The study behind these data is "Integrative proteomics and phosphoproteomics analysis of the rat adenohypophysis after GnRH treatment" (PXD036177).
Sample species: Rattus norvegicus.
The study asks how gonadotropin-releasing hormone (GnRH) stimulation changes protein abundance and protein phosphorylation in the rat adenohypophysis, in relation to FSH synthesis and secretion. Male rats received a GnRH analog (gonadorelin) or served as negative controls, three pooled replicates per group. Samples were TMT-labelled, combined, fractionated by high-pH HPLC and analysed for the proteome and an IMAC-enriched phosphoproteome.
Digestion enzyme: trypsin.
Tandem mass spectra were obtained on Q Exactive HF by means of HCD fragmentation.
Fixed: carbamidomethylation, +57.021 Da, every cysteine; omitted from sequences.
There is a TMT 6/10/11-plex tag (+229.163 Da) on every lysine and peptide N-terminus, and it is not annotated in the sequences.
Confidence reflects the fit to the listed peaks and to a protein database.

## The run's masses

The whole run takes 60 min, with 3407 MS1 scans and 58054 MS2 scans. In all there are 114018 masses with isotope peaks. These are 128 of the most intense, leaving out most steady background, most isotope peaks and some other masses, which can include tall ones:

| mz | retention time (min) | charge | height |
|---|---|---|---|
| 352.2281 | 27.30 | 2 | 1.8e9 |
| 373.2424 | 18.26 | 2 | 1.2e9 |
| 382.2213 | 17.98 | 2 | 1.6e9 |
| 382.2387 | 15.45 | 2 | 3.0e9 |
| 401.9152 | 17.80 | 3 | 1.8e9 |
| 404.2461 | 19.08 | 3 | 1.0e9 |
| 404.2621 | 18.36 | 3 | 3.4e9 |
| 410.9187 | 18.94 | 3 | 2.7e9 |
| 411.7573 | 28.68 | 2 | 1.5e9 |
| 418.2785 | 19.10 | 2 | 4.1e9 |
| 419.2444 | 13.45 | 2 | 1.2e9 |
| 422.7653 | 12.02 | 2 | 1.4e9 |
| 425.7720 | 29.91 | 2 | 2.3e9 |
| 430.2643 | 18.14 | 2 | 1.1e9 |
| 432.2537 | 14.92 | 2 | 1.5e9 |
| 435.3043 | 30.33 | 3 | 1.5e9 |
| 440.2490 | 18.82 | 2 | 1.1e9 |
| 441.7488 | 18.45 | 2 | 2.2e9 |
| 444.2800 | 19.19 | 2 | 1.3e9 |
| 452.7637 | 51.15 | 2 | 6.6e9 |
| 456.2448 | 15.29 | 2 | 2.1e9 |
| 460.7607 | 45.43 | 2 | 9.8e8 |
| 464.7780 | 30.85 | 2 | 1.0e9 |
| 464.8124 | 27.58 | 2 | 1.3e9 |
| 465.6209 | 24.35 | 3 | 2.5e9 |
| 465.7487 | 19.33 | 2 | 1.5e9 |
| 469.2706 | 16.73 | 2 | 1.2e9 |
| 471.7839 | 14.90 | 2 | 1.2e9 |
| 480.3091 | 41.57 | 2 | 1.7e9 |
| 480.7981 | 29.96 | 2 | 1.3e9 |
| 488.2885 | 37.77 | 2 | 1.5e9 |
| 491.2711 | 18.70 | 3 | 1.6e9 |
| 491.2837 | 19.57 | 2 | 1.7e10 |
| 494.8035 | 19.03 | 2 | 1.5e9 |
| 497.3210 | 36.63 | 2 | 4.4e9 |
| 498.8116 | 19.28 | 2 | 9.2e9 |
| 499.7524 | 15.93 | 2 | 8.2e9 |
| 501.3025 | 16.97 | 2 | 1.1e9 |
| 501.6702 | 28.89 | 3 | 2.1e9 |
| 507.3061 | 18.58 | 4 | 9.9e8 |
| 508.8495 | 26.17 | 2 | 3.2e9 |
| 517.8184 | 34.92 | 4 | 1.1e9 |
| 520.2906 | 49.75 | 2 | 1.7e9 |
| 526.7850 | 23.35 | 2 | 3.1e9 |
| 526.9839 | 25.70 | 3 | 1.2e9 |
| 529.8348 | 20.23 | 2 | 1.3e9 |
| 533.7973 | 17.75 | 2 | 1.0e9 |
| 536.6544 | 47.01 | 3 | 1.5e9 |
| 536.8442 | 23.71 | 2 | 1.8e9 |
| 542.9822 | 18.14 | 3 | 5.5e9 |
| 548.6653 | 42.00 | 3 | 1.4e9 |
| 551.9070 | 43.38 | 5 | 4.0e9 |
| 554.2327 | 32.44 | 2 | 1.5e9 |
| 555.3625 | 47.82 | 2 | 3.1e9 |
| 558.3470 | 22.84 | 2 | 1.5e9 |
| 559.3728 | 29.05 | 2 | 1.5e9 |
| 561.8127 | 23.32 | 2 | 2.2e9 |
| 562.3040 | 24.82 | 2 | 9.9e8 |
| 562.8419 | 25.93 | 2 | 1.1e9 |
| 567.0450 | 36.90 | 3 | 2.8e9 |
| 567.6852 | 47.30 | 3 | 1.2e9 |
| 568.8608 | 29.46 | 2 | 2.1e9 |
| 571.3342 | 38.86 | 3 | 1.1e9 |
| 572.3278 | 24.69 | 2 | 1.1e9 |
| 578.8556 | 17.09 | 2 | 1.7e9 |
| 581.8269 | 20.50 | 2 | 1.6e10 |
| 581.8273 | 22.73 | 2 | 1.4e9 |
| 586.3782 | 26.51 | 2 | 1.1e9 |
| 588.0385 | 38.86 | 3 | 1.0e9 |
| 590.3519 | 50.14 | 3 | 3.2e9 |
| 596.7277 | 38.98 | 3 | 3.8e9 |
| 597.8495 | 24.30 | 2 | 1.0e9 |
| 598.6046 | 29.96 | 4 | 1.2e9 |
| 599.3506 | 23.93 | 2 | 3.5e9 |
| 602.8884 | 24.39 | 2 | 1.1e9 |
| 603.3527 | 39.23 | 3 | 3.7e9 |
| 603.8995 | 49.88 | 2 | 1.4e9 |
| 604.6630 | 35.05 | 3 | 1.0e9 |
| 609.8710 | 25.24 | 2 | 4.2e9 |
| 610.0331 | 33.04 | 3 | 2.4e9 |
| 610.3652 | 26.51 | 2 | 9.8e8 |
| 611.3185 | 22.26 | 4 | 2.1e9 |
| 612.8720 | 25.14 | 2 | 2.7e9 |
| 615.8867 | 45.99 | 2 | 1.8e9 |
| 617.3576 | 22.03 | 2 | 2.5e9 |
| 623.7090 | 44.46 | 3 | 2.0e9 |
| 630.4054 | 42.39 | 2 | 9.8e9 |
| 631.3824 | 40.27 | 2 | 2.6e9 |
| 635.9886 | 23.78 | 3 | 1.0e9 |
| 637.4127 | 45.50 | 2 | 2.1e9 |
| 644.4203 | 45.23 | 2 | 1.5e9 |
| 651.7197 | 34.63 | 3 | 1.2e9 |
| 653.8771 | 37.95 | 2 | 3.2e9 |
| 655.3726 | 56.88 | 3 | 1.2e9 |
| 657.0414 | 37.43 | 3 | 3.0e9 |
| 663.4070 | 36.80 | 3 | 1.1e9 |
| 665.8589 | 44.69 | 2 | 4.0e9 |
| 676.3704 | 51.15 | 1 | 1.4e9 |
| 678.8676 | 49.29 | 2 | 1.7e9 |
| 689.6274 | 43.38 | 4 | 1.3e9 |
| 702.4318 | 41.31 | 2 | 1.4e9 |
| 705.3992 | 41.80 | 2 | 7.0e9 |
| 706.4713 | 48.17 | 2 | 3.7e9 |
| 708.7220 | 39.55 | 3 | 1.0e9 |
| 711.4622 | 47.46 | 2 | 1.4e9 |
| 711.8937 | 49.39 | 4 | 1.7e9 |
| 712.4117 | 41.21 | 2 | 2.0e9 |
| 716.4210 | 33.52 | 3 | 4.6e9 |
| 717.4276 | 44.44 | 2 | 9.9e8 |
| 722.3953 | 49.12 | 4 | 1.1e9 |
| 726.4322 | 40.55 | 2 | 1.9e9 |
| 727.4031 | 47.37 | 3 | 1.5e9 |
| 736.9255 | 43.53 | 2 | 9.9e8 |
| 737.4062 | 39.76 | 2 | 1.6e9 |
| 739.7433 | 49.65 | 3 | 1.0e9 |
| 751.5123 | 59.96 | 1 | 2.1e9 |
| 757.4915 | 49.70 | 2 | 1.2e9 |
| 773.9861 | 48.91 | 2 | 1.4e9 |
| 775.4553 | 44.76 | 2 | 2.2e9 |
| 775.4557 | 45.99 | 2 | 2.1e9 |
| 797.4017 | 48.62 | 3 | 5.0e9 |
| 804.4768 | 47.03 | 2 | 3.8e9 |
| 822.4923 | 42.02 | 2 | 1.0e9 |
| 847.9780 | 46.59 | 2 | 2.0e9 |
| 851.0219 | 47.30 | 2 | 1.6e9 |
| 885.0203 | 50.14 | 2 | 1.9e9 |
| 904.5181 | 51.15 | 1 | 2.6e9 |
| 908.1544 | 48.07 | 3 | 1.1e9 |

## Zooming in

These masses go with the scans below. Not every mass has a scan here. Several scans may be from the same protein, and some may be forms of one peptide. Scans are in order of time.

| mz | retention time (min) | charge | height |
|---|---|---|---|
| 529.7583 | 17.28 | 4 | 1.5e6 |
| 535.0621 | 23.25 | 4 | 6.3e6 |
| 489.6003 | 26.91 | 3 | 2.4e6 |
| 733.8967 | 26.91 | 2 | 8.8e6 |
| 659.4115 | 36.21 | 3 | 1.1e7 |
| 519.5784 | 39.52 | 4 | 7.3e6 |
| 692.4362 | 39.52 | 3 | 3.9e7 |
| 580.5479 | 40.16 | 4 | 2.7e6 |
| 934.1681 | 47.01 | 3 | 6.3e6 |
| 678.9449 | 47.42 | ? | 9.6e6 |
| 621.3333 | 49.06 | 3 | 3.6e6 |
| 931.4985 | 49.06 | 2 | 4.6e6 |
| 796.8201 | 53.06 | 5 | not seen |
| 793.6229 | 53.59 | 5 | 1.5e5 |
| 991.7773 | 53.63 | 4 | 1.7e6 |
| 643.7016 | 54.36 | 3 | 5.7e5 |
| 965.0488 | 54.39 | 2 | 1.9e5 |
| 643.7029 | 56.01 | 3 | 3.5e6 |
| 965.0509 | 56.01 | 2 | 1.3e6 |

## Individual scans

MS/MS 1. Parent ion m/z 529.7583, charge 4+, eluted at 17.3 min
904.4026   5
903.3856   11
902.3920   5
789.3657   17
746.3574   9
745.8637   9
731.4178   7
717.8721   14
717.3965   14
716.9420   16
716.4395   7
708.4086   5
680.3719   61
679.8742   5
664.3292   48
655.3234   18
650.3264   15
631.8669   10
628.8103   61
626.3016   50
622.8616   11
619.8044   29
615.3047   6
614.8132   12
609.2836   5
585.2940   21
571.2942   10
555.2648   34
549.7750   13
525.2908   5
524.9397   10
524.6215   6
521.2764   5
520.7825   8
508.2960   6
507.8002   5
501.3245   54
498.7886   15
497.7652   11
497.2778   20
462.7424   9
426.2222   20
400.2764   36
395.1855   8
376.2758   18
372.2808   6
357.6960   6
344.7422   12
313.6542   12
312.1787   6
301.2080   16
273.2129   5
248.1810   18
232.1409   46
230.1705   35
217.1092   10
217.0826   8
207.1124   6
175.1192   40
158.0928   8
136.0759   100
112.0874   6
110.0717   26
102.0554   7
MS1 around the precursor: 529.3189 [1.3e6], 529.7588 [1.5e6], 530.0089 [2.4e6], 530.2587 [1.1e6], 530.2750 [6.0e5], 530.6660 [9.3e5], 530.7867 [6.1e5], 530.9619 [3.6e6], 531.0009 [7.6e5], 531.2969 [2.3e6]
Marked peaks: imm(E) (102.06), imm(H) (110.07), imm(R-NH3) (112.09), imm(Y) (136.08), y1-NH3 (158.09), y1 (175.12), intact tag (230.17), y2 (312.18), y5++ (313.65), y6++ (395.19), y3 (426.22), b5++ (462.74), b7++ (549.78), y4 (555.26), b8++ (585.29), b9-H2O++ (619.80), y5 (626.30), b9++ (628.81), b10-H2O++ (655.32), b10++ (664.33), b11++ (745.86), y6 (789.37)
Proposed peptide: YRPYDSSASAYAENHR (99%)
Source protein: Protein transport protein sec16 (Sec16a, A0A8I5ZTA3)

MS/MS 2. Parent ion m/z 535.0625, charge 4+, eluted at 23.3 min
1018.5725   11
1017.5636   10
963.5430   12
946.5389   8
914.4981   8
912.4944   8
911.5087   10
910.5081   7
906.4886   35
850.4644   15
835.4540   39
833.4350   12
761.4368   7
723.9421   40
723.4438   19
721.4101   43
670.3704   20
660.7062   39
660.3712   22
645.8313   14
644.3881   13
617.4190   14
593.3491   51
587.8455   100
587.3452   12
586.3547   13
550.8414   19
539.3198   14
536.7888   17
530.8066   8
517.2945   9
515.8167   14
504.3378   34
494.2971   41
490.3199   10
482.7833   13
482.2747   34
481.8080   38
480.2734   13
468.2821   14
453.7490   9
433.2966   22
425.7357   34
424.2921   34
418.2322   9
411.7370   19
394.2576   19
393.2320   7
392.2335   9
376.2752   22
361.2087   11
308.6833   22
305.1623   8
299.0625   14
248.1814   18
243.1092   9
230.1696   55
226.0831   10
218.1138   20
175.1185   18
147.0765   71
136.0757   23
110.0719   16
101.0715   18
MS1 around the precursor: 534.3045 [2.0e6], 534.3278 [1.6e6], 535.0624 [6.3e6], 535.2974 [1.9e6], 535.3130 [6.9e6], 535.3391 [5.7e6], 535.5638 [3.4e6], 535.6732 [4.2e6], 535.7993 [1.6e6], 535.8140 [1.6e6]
Marked peaks: imm(Y) (136.08), intact tag (230.17), b3++ (308.68), y1 (376.28), y6+++ (392.23), y3++ (424.29), b5++ (425.74), y4++ (481.81), b6++ (482.27), y2 (490.32), b7++ (530.81), y5++ (539.32), y6++ (587.85), y7++ (644.39), b9++ (645.83), b4-NH3 (670.37), y9++ (761.44), b5-NH3 (833.44), b5 (850.46), b6 (963.54)
Proposed peptide: RTEAYLPDDKNK (99%)
Source protein: Protein transport protein sec16 (Sec16a, A0A8I5ZTA3)

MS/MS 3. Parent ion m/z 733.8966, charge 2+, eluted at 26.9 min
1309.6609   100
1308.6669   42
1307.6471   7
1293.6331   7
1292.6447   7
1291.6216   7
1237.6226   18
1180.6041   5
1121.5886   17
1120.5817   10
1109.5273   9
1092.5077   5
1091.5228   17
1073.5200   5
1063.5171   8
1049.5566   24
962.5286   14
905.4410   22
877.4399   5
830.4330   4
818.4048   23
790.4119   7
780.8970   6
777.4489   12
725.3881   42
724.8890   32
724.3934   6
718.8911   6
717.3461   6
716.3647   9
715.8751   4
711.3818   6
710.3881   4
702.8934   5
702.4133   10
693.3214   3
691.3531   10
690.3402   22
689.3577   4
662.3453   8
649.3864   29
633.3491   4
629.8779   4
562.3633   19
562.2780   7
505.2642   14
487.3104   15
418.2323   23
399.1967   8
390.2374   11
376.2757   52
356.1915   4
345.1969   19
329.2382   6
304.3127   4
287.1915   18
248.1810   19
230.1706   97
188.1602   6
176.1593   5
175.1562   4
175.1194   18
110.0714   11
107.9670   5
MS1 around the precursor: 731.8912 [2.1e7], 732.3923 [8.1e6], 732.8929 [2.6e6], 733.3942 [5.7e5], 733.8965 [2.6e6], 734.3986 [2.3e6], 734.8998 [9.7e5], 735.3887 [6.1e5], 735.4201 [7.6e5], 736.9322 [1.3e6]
Marked peaks: intact tag (230.17), b1 (287.19), y1 (376.28), a2 (390.24), b2 (418.23), b3 (505.26), b4 (562.28), y2 (562.36), y3 (649.39), a5 (662.35), b5 (690.34), precursor-H2O++ (724.89), precursor-NH3++ (725.39), y4 (777.45), a6 (790.41), b6 (818.40), a7 (877.44), b7 (905.44), y6 (962.53), y7 (1049.56), a8 (1063.52), b8-H2O (1073.52), b8 (1091.52), y8 (1180.60)
Proposed peptide: GMSGQQSWK (99%)
Source protein: Protein transport protein sec16 (Sec16a, A0A8I5ZTA3)

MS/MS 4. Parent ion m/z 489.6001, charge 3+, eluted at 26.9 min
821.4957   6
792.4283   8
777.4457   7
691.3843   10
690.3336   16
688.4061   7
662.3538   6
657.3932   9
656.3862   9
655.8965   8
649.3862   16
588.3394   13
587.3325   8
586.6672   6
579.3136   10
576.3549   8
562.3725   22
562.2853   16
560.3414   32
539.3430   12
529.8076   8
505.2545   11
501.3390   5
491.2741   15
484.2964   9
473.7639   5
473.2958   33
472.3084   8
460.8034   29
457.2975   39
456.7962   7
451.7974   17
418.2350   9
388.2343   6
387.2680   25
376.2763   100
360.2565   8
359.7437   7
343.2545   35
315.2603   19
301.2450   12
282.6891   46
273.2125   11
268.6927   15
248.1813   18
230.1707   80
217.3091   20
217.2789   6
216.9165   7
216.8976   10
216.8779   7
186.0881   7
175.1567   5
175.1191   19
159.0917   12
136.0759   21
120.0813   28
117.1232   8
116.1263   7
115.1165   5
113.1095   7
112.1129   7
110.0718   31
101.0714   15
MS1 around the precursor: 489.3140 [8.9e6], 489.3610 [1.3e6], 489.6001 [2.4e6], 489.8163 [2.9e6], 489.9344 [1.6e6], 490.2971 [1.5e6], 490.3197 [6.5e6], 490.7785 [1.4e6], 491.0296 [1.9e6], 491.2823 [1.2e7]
The same neutral mass as scan 3, at another charge and at about the same time. Shared peaks include that scan's b2, b4, b5, y1, y3 and y4.
Marked peaks: imm(Q) (101.07), imm(W) (159.09), intact tag (230.17), y1 (376.28), b2 (418.24), b4 (562.29), y3 (649.39), a5 (662.35), b5 (690.33), y4 (777.45)
Proposed peptide: GMSGQQSWK (99%)
Source protein: Protein transport protein sec16 (Sec16a, A0A8I5ZTA3)

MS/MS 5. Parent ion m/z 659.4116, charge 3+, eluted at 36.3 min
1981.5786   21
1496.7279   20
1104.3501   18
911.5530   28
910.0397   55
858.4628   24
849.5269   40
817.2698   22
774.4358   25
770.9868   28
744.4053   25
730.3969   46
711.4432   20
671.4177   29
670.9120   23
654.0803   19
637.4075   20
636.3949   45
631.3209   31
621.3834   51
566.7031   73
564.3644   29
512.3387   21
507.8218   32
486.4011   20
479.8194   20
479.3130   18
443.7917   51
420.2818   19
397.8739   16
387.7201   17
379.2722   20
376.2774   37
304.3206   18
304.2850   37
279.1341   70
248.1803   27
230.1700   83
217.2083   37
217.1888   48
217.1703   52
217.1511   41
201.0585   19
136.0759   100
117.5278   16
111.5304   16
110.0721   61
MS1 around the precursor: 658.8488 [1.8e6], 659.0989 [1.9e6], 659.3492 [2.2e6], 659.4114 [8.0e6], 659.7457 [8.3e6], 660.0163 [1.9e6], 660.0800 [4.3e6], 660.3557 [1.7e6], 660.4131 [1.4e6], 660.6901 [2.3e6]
Marked peaks: imm(Y) (136.08), intact tag (230.17), y2 (279.13), b3++ (379.27), b4++ (443.79), b5++ (479.31), b5++ M+1 (479.82), b6++ (507.82), b7++ (564.36), b8++ (621.38), y3 (636.39), b9++ (670.91), b9++ M+1 (671.42)
Proposed peptide: KAVEAGLNVKPY (99%)
Source protein: Cytoplasmic aconitate hydratase (Aco1, Q63270)

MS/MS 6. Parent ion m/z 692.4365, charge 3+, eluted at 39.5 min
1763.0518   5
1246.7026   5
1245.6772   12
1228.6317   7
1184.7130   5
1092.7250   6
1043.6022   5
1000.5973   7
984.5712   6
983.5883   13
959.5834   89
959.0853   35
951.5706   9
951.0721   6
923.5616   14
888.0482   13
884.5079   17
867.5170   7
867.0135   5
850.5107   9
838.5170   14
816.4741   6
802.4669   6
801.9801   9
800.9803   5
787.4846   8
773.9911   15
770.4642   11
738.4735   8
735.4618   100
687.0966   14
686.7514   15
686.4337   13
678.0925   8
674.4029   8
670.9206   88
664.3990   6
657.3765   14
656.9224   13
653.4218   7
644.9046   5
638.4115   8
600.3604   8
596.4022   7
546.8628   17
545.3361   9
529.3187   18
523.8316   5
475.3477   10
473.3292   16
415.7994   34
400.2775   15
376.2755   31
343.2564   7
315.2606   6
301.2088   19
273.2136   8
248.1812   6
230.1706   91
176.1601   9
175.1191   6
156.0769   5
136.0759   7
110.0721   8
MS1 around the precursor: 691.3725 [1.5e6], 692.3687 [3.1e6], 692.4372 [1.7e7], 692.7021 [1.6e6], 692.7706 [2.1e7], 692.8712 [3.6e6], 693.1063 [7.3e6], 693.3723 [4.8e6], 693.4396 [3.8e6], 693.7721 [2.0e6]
Marked peaks: imm(Y) (136.08), intact tag (230.17), a1 (273.21), b1 (301.21), y1 (376.28), b2 (400.28), y2 (475.35), b3 (529.32), y5++ (546.86), y6++ (596.40), b4 (600.36), y3 (638.41), y7-NH3++ (644.90), y7++ (653.42), b5 (657.38), b9++ (670.92), precursor-H2O+++ (686.43), precursor-NH3+++ (686.75), y4 (735.46), y9++ (738.47), b6 (770.46), y10++ (773.99), b11++ (800.98), y11++ (838.52), b12++ (850.51), b7 (884.51), y12++ (888.05), b8 (983.59), y5 (1092.73)
Proposed peptide: AVEAGLNVKPYVK (99%)
Source protein: Cytoplasmic aconitate hydratase (Aco1, Q63270)

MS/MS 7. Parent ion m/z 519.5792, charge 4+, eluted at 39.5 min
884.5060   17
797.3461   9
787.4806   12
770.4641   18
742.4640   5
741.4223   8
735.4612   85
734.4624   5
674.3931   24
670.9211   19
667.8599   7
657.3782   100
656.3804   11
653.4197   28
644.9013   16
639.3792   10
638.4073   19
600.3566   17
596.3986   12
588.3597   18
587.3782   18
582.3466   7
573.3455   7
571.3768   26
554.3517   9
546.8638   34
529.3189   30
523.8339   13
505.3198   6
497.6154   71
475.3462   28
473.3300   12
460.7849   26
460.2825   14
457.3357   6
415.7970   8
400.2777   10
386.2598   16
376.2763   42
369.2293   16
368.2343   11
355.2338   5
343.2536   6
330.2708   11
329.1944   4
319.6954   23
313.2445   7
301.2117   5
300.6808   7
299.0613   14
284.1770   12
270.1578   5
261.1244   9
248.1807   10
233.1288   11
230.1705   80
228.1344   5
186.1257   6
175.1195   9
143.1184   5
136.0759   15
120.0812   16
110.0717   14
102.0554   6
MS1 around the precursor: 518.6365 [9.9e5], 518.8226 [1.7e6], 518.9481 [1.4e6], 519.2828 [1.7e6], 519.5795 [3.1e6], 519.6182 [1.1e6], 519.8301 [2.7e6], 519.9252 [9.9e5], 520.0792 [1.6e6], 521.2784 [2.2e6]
Same neutral mass as scan 6, at another charge and at about the same time. The peaks in common include that scan's b9++, y1, y2, y3, y4, y5++, y6++ and y7++.
Marked peaks: imm(E) (102.06), imm(Y) (136.08), internal LN (228.13), intact tag (230.17), internal PY-CO (233.13), internal PY (261.12), b1 (301.21), y4++ (368.23), y1 (376.28), b2 (400.28), y2-H2O (457.34), y2 (475.35), b3 (529.32), y5++ (546.86), internal NVK (571.38), b4-H2O (582.35), y6++ (596.40), b4 (600.36), y3 (638.41), y7-NH3++ (644.90), y7++ (653.42), b5 (657.38), b9++ (670.92), y4 (735.46), a6 (742.46), b6 (770.46), b7 (884.51)
Proposed peptide: AVEAGLNVKPYVK (99%)
Source protein: Cytoplasmic aconitate hydratase (Aco1, Q63270)

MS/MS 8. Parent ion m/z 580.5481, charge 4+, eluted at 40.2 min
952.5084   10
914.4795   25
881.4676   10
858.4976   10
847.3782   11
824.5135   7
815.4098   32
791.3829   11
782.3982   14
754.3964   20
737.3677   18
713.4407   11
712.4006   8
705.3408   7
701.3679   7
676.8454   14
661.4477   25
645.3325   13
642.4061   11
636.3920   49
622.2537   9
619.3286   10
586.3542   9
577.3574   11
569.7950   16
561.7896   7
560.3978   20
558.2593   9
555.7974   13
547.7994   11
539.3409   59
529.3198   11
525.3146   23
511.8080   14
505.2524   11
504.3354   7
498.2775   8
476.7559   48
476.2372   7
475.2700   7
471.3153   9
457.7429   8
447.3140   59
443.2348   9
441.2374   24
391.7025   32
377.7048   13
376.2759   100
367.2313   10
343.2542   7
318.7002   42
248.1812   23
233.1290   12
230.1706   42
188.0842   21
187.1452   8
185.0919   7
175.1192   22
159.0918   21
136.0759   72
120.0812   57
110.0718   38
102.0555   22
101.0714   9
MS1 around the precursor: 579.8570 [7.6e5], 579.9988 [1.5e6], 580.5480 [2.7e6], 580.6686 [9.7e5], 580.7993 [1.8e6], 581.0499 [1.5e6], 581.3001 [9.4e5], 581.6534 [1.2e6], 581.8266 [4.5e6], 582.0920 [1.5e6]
Marked peaks: imm(E) (102.06), imm(H) (110.07), imm(F) (120.08), imm(Y) (136.08), imm(W) (159.09), intact tag (230.17), y3++ (318.70), b1 (367.23), y1 (376.28), b4++ (391.70), b5++ (441.24), b6++ (476.76), y2 (539.34), b7++ (569.80), b8++ (619.33), y3 (636.39), b3 (645.33), b9++ (676.85), b4 (782.40), b5 (881.47), b6 (952.51)
Proposed peptide: HMFHVAWVDSEDPYK (99%)
Source protein: Acetyl-CoA carboxylase 1 (Acaca, P11497)

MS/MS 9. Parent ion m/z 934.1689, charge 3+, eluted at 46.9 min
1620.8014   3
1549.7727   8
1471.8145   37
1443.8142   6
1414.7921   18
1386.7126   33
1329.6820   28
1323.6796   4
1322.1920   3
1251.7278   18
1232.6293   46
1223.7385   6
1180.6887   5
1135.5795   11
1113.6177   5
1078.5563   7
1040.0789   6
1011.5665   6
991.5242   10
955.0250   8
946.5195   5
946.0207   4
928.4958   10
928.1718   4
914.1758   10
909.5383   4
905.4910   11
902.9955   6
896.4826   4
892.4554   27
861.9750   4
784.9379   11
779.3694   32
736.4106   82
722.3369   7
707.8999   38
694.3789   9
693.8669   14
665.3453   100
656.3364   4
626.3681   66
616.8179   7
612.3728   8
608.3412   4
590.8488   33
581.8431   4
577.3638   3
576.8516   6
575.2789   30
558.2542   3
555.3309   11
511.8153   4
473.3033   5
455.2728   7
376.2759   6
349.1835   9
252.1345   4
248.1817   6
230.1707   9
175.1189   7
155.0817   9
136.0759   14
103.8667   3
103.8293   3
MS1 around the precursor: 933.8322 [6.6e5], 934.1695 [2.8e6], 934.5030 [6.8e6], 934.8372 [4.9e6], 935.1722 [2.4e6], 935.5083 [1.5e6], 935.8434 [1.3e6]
Marked peaks: imm(Y) (136.08), internal GP (155.08), y1 (175.12), intact tag (230.17), internal GPP (252.13), y3 (349.18), b6++ (455.27), b2 (473.30), b7++ (511.82), b8++ (555.33), y5-NH3 (558.25), y5 (575.28), b9-H2O++ (581.84), b9++ (590.85), y12++ (616.82), b10++ (626.37), y13-H2O++ (656.34), y13++ (665.35), b11++ (707.90), b12++ (736.41), y7 (779.37), b13++ (784.94), b15++ (861.98), y8 (892.46), b16-H2O++ (896.48), b16++ (905.49), b6 (909.54), precursor-H2O+++ (928.17), precursor-NH3+++ (928.50), b17-H2O++ (946.02), b17-NH3++ (946.52), b17++ (955.03), y9 (991.52), b18++ (1011.57), b19++ (1040.08), y10 (1078.56), b20++ (1113.62), y11 (1135.58), b9 (1180.69), a10 (1223.74), y12 (1232.63), b10 (1251.73), y13 (1329.68), y14 (1386.71), b11 (1414.79), a12 (1443.81), b12 (1471.81), y15 (1549.77), y16 (1620.80)
Proposed peptide: SRPPLELSAAYGPPGSVLGFPESSR (99%)
Source protein: Protein transport protein sec16 (Sec16a, A0A8I5ZTA3)

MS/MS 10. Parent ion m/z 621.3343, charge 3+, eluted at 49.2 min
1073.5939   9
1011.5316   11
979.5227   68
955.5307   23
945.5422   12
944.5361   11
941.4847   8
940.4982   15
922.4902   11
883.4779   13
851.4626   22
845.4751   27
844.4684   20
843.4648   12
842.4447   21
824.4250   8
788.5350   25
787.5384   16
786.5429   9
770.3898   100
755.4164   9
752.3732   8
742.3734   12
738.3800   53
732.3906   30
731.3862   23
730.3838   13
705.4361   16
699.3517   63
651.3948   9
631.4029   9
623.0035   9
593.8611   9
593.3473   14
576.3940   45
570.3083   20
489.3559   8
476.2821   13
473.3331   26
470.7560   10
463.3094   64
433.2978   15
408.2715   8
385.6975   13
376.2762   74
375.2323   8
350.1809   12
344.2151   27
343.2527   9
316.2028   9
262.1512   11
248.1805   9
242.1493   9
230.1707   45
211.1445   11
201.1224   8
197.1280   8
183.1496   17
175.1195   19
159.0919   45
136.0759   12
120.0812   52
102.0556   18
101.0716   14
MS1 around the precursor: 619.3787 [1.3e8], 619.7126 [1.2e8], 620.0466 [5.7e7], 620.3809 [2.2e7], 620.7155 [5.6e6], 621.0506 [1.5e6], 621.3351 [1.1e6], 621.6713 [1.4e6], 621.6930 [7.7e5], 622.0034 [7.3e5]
Marked peaks: imm(E) (102.06), imm(F) (120.08), y1 (175.12), intact tag (230.17), internal AIG (242.15), y2 (262.15), b1 (344.22), y3 (375.23), y4 (476.28), b3 (570.31), b4 (699.35), y6 (738.38), b5-H2O (752.37), b5 (770.39), y7 (851.46), b6 (883.48), y8 (922.49), b7 (940.50), y9 (979.52), b8 (1011.53)
Proposed peptide: NPEEAIGALDFTLSR (99%)
Source protein: Protein transport protein sec16 (Sec16a, A0A8I5ZTA3)

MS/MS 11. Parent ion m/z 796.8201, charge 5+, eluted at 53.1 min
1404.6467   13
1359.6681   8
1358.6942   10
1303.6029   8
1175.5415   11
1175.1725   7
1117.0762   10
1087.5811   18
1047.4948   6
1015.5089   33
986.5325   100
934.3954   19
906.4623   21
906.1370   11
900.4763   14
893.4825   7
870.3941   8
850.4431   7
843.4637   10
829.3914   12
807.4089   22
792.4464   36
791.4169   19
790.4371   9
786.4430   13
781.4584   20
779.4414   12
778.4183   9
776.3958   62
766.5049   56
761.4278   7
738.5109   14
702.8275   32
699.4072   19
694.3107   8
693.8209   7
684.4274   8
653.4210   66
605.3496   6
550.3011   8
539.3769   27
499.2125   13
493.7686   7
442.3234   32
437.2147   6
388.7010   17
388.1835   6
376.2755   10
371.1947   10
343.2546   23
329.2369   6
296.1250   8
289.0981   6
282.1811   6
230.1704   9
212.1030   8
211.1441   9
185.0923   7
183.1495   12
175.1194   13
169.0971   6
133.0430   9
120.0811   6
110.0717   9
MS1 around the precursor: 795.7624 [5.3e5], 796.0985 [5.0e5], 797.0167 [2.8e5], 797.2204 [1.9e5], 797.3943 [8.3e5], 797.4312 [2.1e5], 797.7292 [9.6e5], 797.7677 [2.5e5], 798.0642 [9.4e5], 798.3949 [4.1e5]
Marked peaks: imm(H) (110.07), y1 (175.12), intact tag (230.17), internal PAL (282.18), b1 (329.24), b2 (442.32), internal PSEGQ (499.21), b3 (539.38), b4 (653.42), a5 (738.51), b5 (766.50), y14-NH3++ (870.39), y7 (934.40), y17-CH4SO++ (1015.51), y17++ (1047.49), y23++ (1358.69)
Proposed peptide: VIPNLPSEGQPALVEIHSLETLLQHTPEQEEM(ox)R (90%)
Source protein: Protein transport protein sec16 (Sec16a, A0A8I5ZTA3)

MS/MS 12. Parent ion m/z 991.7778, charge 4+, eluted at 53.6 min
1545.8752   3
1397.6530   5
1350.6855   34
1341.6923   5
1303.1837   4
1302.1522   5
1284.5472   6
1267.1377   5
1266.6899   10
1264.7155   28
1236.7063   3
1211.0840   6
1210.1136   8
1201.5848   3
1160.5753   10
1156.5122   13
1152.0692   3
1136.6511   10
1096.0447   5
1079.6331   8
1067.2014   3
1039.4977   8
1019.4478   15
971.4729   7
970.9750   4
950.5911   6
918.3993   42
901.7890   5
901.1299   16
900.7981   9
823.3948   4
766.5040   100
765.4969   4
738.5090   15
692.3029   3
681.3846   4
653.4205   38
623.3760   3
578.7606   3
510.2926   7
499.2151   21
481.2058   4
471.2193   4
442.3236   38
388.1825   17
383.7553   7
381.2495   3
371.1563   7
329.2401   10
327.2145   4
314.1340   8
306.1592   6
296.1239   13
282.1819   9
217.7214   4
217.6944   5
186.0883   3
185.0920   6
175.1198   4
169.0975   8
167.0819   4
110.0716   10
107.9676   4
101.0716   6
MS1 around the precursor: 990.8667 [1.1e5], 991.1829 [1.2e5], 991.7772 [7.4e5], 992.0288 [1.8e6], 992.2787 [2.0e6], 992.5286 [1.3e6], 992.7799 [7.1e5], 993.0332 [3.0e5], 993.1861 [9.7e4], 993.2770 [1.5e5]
Relative to scan 11, the neutral mass is about 15.98 Da lighter. Recurring here: scan 11's b1, b2, b4, b5 and y1. Moved by the same mass, divided by the ion's charge: scan 11's y7 to 918.40, y17++ to 1039.50, y23++ to 1350.69.
Marked peaks: imm(Q) (101.07), imm(H) (110.07), internal PS-H2O (167.08), internal PA (169.10), y1 (175.12), internal PS (185.09), internal GQ (186.09), internal PAL (282.18), internal PSE-H2O (296.12), y2 (306.16), internal PSE (314.13), b1 (329.24), internal PSEG (371.16), internal PALV (381.25), b2 (442.32), internal PSEGQ (499.22), internal PALVE (510.29), y9++ (578.76), internal PALVEI (623.38), b4 (653.42), y5 (692.30), a5 (738.51), b5 (766.50), y23+++ (900.80), y23+++ M+1 (901.13), y7 (918.40), b7 (950.59), y16++ (970.98), y16++ M+1 (971.47), y8 (1019.45), y17++ (1039.50), b8 (1079.63), y18++ (1096.04), b9 (1136.65), y19-NH3++ (1152.07), y9 (1156.51), y19++ (1160.58), y20-NH3++ (1201.58), y20++ (1210.11), b10 (1264.72), y10 (1284.55), y22++ (1302.15), y23-H2O++ (1341.69), y23++ (1350.69), y11 (1397.65), b13 (1545.88)
Proposed peptide: VIPNLPSEGQPALVEIHSLETLLQHTPEQEEMR (99%)
Source protein: Protein transport protein sec16 (Sec16a, A0A8I5ZTA3)

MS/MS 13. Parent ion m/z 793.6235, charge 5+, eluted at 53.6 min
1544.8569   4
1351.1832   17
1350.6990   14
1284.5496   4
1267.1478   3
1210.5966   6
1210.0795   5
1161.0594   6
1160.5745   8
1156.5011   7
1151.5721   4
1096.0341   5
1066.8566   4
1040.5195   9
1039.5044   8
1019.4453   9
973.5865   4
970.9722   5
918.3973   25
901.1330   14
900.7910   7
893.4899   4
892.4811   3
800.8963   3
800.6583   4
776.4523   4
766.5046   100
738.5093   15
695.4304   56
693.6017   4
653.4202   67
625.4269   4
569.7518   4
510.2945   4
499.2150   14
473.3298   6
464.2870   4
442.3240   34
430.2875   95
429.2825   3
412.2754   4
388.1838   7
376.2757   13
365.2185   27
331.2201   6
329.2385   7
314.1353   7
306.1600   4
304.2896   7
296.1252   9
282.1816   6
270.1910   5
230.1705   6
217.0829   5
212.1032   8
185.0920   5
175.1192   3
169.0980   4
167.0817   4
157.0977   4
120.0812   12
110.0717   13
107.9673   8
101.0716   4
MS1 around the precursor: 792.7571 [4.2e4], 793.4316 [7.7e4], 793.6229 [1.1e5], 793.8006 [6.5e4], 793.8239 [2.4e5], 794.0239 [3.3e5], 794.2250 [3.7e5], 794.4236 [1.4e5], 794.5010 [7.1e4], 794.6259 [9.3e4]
Same neutral mass as scan 12, in a different charge state and at about the same time. Recurring here: scan 12's y9, y10, y16++, y17++, y18++, y19++, y23++ and y23+++.
Marked peaks: imm(Q) (101.07), imm(H) (110.07), internal PS-CO (157.10), internal PS-H2O (167.08), internal PA (169.10), y1 (175.12), internal PS (185.09), internal PN (212.10), internal SE (217.08), intact tag (230.17), internal PAL (282.18), internal PSE-H2O (296.13), y2 (306.16), internal PSE (314.14), b1 (329.24), b2 (442.32), internal PSEGQ (499.22), internal PALVE (510.29), y9-H2O++ (569.75), a4 (625.43), b4 (653.42), a5 (738.51), b5 (766.50), y23+++ (900.79), y23+++ M+1 (901.13), y7 (918.40), y16++ (970.97), y8 (1019.45), y17++ (1039.50), y28+++ (1066.86), y18++ (1096.03), y19-H2O++ (1151.57), y9 (1156.50), y19++ (1160.57), y20++ (1210.08), y10 (1284.55), y23++ (1350.70)
Proposed peptide: VIPNLPSEGQPALVEIHSLETLLQHTPEQEEMR (99%)
Source protein: Protein transport protein sec16 (Sec16a, A0A8I5ZTA3)

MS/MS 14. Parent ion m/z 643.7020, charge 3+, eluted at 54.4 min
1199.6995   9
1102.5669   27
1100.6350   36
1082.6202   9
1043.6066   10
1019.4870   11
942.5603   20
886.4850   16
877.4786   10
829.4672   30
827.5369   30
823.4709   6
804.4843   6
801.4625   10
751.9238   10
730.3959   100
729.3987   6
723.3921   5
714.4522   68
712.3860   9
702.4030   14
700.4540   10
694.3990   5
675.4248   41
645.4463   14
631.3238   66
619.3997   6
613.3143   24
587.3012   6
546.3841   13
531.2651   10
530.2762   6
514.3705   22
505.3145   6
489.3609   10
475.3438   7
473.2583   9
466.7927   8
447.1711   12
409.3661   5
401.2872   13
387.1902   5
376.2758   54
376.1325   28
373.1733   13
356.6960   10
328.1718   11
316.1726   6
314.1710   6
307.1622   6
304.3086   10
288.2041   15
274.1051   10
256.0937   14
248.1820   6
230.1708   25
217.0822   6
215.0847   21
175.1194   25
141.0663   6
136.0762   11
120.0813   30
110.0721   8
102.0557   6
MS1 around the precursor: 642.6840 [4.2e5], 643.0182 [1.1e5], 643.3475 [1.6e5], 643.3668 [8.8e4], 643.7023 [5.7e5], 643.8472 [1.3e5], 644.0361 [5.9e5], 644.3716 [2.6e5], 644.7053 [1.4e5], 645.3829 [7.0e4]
Marked peaks: imm(E) (102.06), y1 (175.12), internal TD (217.08), intact tag (230.17), internal N(deam)GT-H2O (256.09), internal N(deam)GT (274.11), y2 (288.20), internal IAE (314.17), internal N(deam)GTV (373.17), internal GTDI (387.19), y3 (401.29), b2 (473.26), y4 (514.37), b3 (530.28), b4-H2O (613.31), b4 (631.32), a5 (702.40), b5-H2O (712.39), y6 (714.45), b5 (730.40), y7 (827.54), b6 (829.47), b7 (886.49), y8 (942.56), y9 (1043.61), y10-H2O (1082.62), y10 (1100.64), b9 (1102.57), y11 (1199.70)
Proposed peptide: QN(deam)GTVVGTDIAELLLR (90%) or Q(deam)NGTVVGTDIAELLLR (5%)
Same sequence; the site is what is uncertain.
Source protein: Protein transport protein sec16 (Sec16a, A0A8I5ZTA3)

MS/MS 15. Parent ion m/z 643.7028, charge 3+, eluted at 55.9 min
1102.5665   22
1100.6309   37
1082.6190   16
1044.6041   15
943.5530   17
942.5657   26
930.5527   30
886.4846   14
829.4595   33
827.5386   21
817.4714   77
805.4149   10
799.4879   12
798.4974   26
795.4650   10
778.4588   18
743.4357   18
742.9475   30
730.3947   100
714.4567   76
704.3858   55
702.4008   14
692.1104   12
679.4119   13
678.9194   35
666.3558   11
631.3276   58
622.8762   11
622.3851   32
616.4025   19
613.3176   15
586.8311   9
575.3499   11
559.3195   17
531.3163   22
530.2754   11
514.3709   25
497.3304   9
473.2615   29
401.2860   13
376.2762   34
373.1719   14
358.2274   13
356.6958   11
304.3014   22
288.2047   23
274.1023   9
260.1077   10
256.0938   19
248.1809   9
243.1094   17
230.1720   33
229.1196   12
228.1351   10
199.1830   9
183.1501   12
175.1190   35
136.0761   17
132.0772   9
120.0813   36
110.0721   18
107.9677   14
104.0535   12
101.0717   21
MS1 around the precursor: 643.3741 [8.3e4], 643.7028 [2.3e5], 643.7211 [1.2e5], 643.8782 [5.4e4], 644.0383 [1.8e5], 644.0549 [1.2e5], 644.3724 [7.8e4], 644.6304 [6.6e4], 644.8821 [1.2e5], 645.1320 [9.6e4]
The same precursor as scan 14, but 2 min later. The peaks in common include that scan's y1, y2, y3, y4, y6, y7, y8 and y10.
Marked peaks: imm(Q) (101.07), y1 (175.12), intact tag (230.17), internal N(deam)GT-H2O (256.09), internal N(deam)GT (274.10), y2 (288.20), b1 (358.23), internal N(deam)GTV (373.17), y3 (401.29), b2 (473.26), y4 (514.37), b3 (530.28), b4-H2O (613.32), b4 (631.33), a5 (702.40), y6 (714.46), b5 (730.39), y7 (827.54), b6 (829.46), b7 (886.48), y8 (942.57), y10-H2O (1082.62), y10 (1100.63), b9 (1102.57)
Proposed peptide: QN(deam)GTVVGTDIAELLLR (98%)
Source protein: Protein transport protein sec16 (Sec16a, A0A8I5ZTA3)

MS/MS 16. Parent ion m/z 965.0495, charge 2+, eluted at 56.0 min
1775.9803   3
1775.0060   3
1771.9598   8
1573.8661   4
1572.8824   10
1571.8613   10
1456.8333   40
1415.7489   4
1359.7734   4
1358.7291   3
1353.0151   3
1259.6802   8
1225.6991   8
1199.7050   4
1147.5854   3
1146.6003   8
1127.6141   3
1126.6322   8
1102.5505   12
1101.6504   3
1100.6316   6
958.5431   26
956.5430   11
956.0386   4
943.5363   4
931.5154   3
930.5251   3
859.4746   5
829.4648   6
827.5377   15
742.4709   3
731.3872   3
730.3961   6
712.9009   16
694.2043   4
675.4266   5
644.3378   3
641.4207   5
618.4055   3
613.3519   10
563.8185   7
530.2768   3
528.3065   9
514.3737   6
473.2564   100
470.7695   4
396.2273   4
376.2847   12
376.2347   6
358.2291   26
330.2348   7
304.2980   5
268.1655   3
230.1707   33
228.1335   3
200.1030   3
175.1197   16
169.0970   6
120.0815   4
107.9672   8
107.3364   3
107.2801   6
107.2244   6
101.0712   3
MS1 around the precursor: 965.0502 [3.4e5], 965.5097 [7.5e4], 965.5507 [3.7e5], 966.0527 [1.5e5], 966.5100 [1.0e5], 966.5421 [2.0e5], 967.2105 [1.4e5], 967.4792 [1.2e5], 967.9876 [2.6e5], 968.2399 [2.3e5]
The same neutral mass as scan 14, in a different charge state, but 2 min later. Shared peaks include scan 14's b5, b6, b9, y1, y4, y7, y10 and y11.
Marked peaks: imm(Q) (101.07), y1 (175.12), intact tag (230.17), a1 (330.23), b1 (358.23), b2 (473.26), y4 (514.37), b3 (530.28), b5 (730.40), y7 (827.54), b6 (829.46), precursor-H2O++ (956.04), precursor-NH3++ (956.54), y10 (1100.63), b9 (1102.55), y11 (1199.71), y14 (1456.83), y15 (1571.86)
Proposed peptide: QN(deam)GTVVGTDIAELLLR (99%)
Source protein: Protein transport protein sec16 (Sec16a, A0A8I5ZTA3)

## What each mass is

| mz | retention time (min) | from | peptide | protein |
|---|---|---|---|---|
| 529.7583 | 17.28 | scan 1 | YRPYDSSASAYAENHR | Sec16a |
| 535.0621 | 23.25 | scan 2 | RTEAYLPDDKNK | Sec16a |
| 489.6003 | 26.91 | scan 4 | GMSGQQSWK | Sec16a |
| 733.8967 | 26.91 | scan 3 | GMSGQQSWK | Sec16a |
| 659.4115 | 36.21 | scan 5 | KAVEAGLNVKPY | Aco1 |
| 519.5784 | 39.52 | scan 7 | AVEAGLNVKPYVK | Aco1 |
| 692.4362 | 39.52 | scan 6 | AVEAGLNVKPYVK | Aco1 |
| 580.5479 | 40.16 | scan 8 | HMFHVAWVDSEDPYK | Acaca |
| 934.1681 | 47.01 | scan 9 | SRPPLELSAAYGPPGSVLGFPESSR | Sec16a |
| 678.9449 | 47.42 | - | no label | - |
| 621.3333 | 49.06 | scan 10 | NPEEAIGALDFTLSR | Sec16a |
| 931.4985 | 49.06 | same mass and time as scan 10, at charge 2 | NPEEAIGALDFTLSR | Sec16a |
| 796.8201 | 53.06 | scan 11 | VIPNLPSEGQPALVEIHSLETLLQHTPEQEEM(ox)R | Sec16a |
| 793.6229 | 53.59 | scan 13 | VIPNLPSEGQPALVEIHSLETLLQHTPEQEEMR | Sec16a |
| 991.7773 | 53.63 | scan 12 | VIPNLPSEGQPALVEIHSLETLLQHTPEQEEMR | Sec16a |
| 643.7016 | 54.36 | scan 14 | QN(deam)GTVVGTDIAELLLR (site uncertain) | Sec16a |
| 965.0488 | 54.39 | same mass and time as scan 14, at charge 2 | QN(deam)GTVVGTDIAELLLR (site uncertain) | Sec16a |
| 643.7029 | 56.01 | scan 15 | QN(deam)GTVVGTDIAELLLR | Sec16a |
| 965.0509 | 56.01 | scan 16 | QN(deam)GTVVGTDIAELLLR | Sec16a |

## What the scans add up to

- Scans 1, 2, 3, 4, 9, 10, 11, 12, 13, 14, 15 and 16: 7 peptides of Protein transport protein sec16 (Sec16a, A0A8I5ZTA3). These scans cover residues 778-786, 993-1007, 1203-1218, 1466-1498, 1550-1565, 1976-2000 and 2126-2137 of its 2366 residues.
- Scans 5, 6 and 7: 2 peptides of Cytoplasmic aconitate hydratase (Aco1, Q63270). These scans cover residues 455-468 of its 889 residues.